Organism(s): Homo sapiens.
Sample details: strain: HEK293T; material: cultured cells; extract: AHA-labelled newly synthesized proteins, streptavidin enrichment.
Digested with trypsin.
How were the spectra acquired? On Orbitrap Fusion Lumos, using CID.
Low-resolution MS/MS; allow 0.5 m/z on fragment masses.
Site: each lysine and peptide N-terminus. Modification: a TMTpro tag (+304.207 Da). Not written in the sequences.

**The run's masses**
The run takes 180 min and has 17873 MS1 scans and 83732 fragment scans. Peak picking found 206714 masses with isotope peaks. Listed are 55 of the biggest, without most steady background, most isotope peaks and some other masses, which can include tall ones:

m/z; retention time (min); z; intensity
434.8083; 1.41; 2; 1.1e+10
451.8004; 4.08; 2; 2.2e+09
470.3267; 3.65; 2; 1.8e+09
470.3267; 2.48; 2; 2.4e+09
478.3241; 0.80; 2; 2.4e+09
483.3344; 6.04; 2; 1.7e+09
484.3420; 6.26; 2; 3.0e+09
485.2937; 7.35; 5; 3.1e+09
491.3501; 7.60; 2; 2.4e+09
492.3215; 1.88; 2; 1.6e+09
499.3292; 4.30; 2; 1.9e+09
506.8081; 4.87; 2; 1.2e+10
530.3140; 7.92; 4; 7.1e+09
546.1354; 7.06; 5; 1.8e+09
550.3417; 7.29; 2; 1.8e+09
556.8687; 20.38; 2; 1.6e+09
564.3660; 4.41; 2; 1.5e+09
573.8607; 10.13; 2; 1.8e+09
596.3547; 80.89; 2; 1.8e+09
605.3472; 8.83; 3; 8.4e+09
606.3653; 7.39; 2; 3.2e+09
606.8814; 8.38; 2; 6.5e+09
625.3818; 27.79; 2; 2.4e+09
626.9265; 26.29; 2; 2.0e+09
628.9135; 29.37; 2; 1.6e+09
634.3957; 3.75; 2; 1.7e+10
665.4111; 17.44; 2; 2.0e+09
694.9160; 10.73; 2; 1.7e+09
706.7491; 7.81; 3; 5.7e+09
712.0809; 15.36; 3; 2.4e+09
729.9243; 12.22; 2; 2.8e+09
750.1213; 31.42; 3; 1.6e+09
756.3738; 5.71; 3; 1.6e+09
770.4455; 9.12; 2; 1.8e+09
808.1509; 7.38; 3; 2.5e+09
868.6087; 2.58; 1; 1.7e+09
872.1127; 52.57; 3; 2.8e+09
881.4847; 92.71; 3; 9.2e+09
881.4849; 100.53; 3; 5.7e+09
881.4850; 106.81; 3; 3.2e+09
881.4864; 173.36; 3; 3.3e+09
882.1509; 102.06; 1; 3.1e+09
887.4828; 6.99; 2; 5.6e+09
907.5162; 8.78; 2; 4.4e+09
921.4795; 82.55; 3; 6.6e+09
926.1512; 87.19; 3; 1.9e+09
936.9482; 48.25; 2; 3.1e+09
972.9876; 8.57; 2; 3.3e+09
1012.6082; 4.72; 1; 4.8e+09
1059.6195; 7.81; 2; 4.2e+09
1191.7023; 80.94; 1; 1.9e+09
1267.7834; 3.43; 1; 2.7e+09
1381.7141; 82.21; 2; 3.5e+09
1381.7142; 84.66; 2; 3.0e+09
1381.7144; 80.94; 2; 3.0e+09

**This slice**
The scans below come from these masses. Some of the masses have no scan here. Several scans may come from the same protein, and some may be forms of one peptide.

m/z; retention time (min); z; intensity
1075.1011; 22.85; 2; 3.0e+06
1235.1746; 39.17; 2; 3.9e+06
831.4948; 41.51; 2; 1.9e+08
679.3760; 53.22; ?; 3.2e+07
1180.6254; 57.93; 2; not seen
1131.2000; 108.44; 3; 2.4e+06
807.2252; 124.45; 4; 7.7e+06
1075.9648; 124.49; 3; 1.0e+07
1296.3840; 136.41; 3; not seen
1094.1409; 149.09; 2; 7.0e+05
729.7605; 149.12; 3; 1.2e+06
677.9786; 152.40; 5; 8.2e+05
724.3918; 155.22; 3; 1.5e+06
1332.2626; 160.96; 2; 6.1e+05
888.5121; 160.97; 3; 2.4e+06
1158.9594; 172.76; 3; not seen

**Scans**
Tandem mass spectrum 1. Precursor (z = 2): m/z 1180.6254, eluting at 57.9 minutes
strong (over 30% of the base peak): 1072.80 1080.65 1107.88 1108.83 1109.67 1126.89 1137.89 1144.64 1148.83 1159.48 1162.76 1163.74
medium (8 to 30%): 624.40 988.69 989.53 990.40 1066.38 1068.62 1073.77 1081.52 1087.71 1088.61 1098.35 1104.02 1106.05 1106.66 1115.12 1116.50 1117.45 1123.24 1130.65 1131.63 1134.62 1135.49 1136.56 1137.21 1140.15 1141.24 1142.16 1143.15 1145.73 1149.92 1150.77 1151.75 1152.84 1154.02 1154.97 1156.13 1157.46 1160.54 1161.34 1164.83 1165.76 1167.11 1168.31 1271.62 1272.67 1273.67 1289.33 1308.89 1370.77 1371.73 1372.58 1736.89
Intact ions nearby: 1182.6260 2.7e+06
Putative peptide: unknown

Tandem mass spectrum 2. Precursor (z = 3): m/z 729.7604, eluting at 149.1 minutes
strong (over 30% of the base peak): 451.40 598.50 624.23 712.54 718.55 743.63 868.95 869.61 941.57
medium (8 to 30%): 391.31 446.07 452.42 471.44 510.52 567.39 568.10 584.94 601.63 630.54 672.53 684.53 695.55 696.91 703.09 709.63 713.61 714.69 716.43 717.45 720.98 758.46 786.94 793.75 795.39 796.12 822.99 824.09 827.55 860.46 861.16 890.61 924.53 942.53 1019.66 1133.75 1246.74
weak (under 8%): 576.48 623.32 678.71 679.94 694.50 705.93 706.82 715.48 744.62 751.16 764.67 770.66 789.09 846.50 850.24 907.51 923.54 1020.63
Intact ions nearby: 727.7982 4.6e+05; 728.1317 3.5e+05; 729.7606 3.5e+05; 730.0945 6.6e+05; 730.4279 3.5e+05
Putative peptide: LLVIFENINDNFK
P(correct): 99%
Source protein: Armadillo repeat-containing X-linked protein 3 (ARMCX3, Q9UH62)
Explained peaks: 451.40 (y1); 598.50 (y2); 712.54 (y3); 827.55 (y4); 941.57 (y5); 471.44 (y5^2+); 584.94 (y7^2+); 630.54 (b3); 743.63 (b4); 890.61 (b5); 446.07 (b5^2+); 1019.66 (b6); 510.52 (b6^2+); 1133.75 (b7); 567.39 (b7^2+); 1246.74 (b8); 624.23 (b8^2+); 795.39 (b11^2+); 868.95 (b12^2+); 694.50 (y3-H2O); 923.54 (y5-H2O); 924.53 (y5-NH3); 770.66 (y10-H2O^2+); 452.42 (y1 M+1); 713.61 (y3 M+1); 744.62 (b4 M+1); 942.53 (y5 M+1); 1020.63 (b6 M+1)

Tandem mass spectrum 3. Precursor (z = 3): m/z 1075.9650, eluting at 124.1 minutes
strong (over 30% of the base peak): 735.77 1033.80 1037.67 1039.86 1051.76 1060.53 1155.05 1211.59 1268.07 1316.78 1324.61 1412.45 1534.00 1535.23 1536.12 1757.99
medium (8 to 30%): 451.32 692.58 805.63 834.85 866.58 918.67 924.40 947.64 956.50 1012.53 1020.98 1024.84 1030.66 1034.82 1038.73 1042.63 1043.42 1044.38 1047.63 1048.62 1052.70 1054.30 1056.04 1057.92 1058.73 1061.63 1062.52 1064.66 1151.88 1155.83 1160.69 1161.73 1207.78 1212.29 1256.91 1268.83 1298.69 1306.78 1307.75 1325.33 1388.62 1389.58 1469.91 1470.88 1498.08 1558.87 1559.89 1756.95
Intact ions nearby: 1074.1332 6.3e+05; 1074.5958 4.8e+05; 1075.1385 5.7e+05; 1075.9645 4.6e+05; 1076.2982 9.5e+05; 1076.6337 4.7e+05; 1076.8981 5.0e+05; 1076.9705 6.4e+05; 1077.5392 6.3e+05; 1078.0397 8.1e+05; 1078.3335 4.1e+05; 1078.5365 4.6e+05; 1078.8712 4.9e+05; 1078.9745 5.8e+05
Putative peptide: VYVEELKPTPEGDLEILLQK
P(correct): 99%
Source protein: Beta-lactoglobulin (LGB, P02754, Bos taurus), a common contaminant
Explained peaks: 451.32 (y1); 692.58 (y3); 805.63 (y4); 918.67 (y5); 1047.63 (y6); 1160.69 (y7); 1558.87 (y11); 1756.95 (y13); 1151.88 (y15^2+); 924.40 (b5); 1037.67 (b6); 1469.91 (b7); 735.77 (b7^2+); 834.85 (b9^2+); 947.64 (b11^2+); 1033.80 (b13^2+); 1155.05 (b15^2+); 1211.59 (b16^2+); 1268.07 (b17^2+); 1324.61 (b18^2+); 1388.62 (b19^2+); 1030.66 (y6-NH3); 1024.84 (b13-H2O^2+); 1038.73 (b6 M+1); 1470.88 (b7 M+1); 1559.89 (y11 M+1); 1757.99 (y13 M+1)

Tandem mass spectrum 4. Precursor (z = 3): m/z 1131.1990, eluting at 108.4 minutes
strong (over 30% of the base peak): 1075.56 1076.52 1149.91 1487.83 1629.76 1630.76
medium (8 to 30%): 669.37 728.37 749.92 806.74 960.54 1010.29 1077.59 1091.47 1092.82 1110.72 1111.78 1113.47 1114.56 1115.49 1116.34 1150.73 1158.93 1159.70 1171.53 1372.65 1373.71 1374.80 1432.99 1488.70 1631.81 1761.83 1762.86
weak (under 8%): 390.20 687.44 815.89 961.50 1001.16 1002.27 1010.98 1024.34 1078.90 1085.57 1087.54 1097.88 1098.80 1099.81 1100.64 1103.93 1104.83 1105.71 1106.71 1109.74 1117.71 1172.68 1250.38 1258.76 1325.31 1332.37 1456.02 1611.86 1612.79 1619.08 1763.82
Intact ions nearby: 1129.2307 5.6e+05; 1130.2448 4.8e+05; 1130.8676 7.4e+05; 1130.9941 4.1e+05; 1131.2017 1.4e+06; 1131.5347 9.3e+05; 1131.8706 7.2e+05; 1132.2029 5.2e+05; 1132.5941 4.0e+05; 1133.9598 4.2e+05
Putative peptide: EAQYNNFSGNSLPEYPTVPSYPGSGQWP with an M+1 precursor
P(correct): 60%
Alternatives: EAQYNNFSGN(deam)SLPEYPTVPSYPGSGQWP (20%); another sequence or form (20%)
Source protein: Secretory carrier-associated membrane protein 4 (SCAMP4, Q969E2), if the peptide is right
Explained peaks (best match): 728.37 (y7); 1075.56 (y10); 1372.65 (y13); 1761.83 (y16); 1024.34 (b6); 1171.53 (b7); 1629.76 (b12); 1010.29 (b15^2+); 1158.93 (b18^2+); 1332.37 (b21^2+); 960.54 (y9-H2O); 1611.86 (b12-H2O); 1001.16 (b15-H2O^2+); 1149.91 (b18-H2O^2+); 961.50 (y9-H2O M+1); 1076.52 (y10 M+1); 1172.68 (b7 M+1); 1373.71 (y13 M+1); 1630.76 (b12 M+1)

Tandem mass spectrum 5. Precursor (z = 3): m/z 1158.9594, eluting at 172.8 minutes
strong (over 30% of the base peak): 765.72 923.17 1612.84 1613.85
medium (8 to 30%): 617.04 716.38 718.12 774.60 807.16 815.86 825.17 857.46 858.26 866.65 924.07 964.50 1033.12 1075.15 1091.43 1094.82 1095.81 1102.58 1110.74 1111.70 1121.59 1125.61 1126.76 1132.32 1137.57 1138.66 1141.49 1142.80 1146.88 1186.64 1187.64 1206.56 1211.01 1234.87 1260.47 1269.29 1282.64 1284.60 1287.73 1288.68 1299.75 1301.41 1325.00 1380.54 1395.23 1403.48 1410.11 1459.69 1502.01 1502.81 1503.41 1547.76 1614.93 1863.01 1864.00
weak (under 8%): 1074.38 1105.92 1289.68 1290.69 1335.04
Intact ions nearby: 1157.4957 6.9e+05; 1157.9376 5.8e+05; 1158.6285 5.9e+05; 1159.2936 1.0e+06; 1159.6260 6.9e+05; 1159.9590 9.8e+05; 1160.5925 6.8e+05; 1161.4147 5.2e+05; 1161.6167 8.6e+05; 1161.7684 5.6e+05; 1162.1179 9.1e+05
Putative peptide: MIQVVDEIDSITTLPDLTPLFISIDPER
P(correct): 60%
Alternatives: another sequence or form (40%)
Source protein: Protein SCO1 homolog, mitochondrial (SCO1, O75880), if the peptide is right
Explained peaks: 716.38 (y6); 1186.64 (y10); 1287.73 (y11); 1612.84 (y14); 807.16 (y14^2+); 964.50 (y17^2+); 1547.76 (b11); 1863.01 (b14); 1094.82 (b17^2+); 1380.54 (b22^2+); 857.46 (b5-H2O); 1102.58 (b7-NH3); 923.17 (b14-H2O^2+); 858.26 (b5-H2O M+1); 1187.64 (y10 M+1); 1288.68 (y11 M+1); 1613.85 (y14 M+1); 1864.00 (b14 M+1)

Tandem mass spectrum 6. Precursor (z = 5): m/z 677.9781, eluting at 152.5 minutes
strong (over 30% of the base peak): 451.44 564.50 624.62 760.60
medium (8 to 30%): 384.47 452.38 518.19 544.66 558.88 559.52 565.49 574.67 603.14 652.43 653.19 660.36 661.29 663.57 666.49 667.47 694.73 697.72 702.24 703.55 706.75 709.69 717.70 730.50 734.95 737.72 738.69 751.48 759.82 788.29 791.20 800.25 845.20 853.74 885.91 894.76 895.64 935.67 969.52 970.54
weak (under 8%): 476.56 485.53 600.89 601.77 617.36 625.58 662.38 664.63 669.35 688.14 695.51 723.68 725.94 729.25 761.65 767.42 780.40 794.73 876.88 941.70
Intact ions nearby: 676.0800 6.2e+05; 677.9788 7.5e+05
Putative peptide: TFITSDFMTGIPATPGNEIPVEVVLK with an M+1 precursor
P(correct): 60%
Alternatives: TFITSDFMTGIPATPGN(deam)EIPVEVVLK (30%)
Source protein: GMP synthase [glutamine-hydrolyzing] (GMPS, P49915)
Explained peaks (best match): 451.44 (y1); 564.50 (y2); 663.57 (y3); 544.66 (y7^2+); 666.49 (b3); 767.42 (b4); 969.52 (b6); 624.62 (b8^2+); 894.76 (b14^2+); 885.91 (y14^2+ or b14-H2O^2+); 452.38 (y1 M+1); 565.49 (y2 M+1); 667.47 (b3 M+1)

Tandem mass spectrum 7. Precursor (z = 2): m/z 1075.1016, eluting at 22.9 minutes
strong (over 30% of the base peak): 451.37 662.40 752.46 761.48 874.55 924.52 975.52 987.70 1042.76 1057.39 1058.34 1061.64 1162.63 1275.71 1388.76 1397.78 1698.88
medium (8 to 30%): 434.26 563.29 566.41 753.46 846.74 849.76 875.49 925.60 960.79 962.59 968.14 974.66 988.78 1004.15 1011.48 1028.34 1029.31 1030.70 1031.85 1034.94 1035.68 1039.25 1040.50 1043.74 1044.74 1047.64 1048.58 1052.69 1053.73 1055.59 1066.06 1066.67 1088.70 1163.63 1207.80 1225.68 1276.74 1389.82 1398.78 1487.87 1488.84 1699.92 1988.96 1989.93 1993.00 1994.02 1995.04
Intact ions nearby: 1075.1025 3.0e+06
Putative peptide: EEVVLLTHGDSVDK
P(correct): 99%
Source protein: GMP synthase [glutamine-hydrolyzing] (GMPS, P49915)
Explained peaks: 451.37 (y1); 566.41 (y2); 752.46 (y4); 924.52 (y6); 1061.64 (y7); 1162.63 (y8); 1275.71 (y9); 1388.76 (y10); 1487.87 (y11); 434.26 (b1); 563.29 (b2); 662.40 (b3); 761.48 (b4); 874.55 (b5); 987.70 (b6); 1088.70 (b7); 1225.68 (b8); 1397.78 (b10); 1698.88 (b13); 1207.80 (b8-H2O); 1066.06 (precursor-H2O^2+); 753.46 (y4 M+1); 875.49 (b5 M+1); 925.60 (y6 M+1); 988.78 (b6 M+1); 1163.63 (y8 M+1); 1276.74 (y9 M+1); 1389.82 (y10 M+1); 1398.78 (b10 M+1); 1488.84 (y11 M+1); 1699.92 (b13 M+1)

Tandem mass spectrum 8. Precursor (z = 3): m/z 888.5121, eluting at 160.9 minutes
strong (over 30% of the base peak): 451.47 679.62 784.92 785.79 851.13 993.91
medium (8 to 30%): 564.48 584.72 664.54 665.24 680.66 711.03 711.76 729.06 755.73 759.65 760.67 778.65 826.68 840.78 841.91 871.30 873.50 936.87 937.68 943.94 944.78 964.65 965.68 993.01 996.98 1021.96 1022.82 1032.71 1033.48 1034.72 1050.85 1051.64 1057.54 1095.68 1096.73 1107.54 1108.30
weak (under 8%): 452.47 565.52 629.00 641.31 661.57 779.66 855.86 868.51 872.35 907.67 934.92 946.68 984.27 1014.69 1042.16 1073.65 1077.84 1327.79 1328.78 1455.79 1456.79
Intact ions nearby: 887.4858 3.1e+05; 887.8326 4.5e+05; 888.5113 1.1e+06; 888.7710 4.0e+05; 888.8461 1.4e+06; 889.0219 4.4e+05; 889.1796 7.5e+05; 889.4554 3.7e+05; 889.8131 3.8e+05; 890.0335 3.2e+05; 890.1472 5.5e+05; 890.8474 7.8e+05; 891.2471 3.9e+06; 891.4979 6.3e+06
Putative peptide: LIDLPGTELAQLMGEVDLK
P(correct): 99%
Source protein: Rho GTPase-activating protein 19 (ARHGAP19, Q14CB8)
Explained peaks: 451.47 (y1); 564.48 (y2); 679.62 (y3); 778.65 (y4); 907.67 (y5); 964.65 (y6); 1095.68 (y7); 759.65 (b4); 1014.69 (b7); 629.00 (b9^2+); 1327.79 (b10); 664.54 (b10^2+); 784.92 (b12^2+); 943.94 (b15^2+); 1050.85 (b17^2+); 1107.54 (b18^2+); 661.57 (y3-H2O); 946.68 (y6-H2O); 1077.84 (y7-H2O); 984.27 (b16-H2O^2+); 452.47 (y1 M+1); 565.52 (y2 M+1); 680.66 (y3 M+1); 760.67 (b4 M+1); 779.66 (y4 M+1); 965.68 (y6 M+1); 1096.73 (y7 M+1); 1328.78 (b10 M+1)

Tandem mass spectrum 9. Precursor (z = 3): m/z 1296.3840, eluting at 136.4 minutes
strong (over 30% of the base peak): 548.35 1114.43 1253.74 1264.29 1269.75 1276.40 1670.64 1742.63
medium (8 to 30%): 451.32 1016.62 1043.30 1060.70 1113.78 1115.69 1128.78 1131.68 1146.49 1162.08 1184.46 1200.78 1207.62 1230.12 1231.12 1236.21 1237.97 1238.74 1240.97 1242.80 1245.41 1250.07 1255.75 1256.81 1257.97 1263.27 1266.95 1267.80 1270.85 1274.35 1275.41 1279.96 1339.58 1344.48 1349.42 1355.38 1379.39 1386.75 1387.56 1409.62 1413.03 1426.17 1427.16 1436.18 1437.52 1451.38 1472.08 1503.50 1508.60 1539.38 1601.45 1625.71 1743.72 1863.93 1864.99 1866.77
Putative peptide: not identified

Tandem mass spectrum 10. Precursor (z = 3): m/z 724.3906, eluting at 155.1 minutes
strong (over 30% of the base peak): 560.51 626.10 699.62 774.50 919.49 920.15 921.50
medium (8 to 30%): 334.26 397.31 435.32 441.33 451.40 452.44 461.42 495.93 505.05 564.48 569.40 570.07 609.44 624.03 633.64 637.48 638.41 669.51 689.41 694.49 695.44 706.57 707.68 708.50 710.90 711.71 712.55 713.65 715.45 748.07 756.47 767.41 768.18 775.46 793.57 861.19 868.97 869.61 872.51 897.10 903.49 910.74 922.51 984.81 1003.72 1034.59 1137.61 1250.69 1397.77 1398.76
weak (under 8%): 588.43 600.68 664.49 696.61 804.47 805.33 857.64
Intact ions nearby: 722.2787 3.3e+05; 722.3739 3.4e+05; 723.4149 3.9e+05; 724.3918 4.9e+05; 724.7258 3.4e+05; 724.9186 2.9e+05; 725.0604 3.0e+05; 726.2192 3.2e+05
Putative peptide: ELFVQSEIFPLETPAF
P(correct): 99%
Source protein: GMP synthase [glutamine-hydrolyzing] (GMPS, P49915)
Explained peaks: 334.26 (y3); 435.32 (y4); 774.50 (y7); 921.50 (y8); 1034.59 (y9); 694.49 (b3); 793.57 (b4); 1137.61 (b7); 626.10 (b8^2+); 1397.77 (b9); 699.62 (b9^2+); 748.07 (b10^2+); 804.47 (b11^2+); 868.97 (b12^2+); 919.49 (b13^2+); 1003.72 (b15^2+); 756.47 (y7-H2O); 910.74 (b13-H2O^2+); 903.49 (y8-H2O or b5-H2O); 1250.69 (y11 or b8); 695.44 (b3 M+1); 775.46 (y7 M+1); 922.51 (y8 M+1); 1398.76 (b9 M+1)

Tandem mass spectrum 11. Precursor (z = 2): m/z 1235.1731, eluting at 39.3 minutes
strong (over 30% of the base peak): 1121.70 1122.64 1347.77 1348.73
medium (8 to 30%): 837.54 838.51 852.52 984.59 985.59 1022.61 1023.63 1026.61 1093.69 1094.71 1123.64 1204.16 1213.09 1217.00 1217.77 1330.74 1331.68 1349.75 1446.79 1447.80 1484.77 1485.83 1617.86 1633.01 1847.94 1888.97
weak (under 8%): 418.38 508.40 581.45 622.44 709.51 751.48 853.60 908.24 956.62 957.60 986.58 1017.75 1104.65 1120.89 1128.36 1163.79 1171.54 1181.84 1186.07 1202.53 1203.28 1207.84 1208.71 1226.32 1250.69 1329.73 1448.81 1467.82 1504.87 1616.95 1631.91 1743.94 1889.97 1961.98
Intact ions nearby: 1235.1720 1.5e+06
Putative peptide: LYGAQ(deam)FHPEVGLTENGK
P(correct): 85%
Alternatives: another sequence or form (15%)
Source protein: GMP synthase [glutamine-hydrolyzing] (GMPS, P49915)
Explained peaks: 508.40 (y2); 622.44 (y3); 751.48 (y4); 852.52 (y5); 1022.61 (y7); 1121.70 (y8); 1250.69 (y9); 1347.77 (y10); 1484.77 (y11); 1631.91 (y12); 1888.97 (y15); 1026.61 (y16^2+); 418.38 (b1); 581.45 (b2); 709.51 (b4); 838.51 (b5); 985.59 (b6); 1122.64 (b7); 1348.73 (b9); 1447.80 (b10); 1504.87 (b11); 1617.86 (b12); 1847.94 (b14); 1961.98 (b15); 1329.73 (y10-H2O); 1467.82 (y11-NH3); 1743.94 (y13-NH3); 1202.53 (b8-NH3); 1331.68 (b9-NH3); 1094.71 (a7); 1330.74 (b9-H2O or y10-NH3); 1226.32 (precursor-H2O^2+); 853.60 (y5 M+1); 986.58 (b6 M+1); 1023.63 (y7 M+1); 1123.64 (b7 M+1); 1349.75 (b9 M+1); 1448.81 (b10 M+1); 1889.97 (y15 M+1)

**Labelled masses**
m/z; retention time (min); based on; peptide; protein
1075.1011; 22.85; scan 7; EEVVLLTHGDSVDK; GMPS
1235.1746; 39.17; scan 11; LYGAQ(deam)FHPEVGLTENGK; GMPS
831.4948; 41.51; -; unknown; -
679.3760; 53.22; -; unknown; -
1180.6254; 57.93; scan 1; unknown; -
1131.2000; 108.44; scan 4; EAQYNNFSGNSLPEYPTVPSYPGSGQWP with an M+1 precursor (uncertain); SCAMP4, if the peptide is right
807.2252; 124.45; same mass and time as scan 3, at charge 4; VYVEELKPTPEGDLEILLQK; LGB of Bos taurus, a contaminant
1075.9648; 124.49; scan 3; VYVEELKPTPEGDLEILLQK; LGB of Bos taurus, a contaminant
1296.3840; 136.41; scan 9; unknown; -
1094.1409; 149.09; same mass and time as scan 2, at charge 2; LLVIFENINDNFK; ARMCX3
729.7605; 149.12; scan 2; LLVIFENINDNFK; ARMCX3
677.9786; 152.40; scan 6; TFITSDFMTGIPATPGNEIPVEVVLK with an M+1 precursor (uncertain); GMPS
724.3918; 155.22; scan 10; ELFVQSEIFPLETPAF; GMPS
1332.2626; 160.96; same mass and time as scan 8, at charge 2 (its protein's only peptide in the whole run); LIDLPGTELAQLMGEVDLK; ARHGAP19 (rests on one peptide)
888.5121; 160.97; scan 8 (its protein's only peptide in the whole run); LIDLPGTELAQLMGEVDLK; ARHGAP19 (rests on one peptide)
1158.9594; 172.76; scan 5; MIQVVDEIDSITTLPDLTPLFISIDPER (uncertain); SCO1, if the peptide is right

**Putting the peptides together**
- Scans 6, 7, 10 and 11: 4 peptides of GMP synthase [glutamine-hydrolyzing] (GMPS, P49915). These scans cover residues 47-62, 146-159, 184-200 and 639-664 of its 693 residues.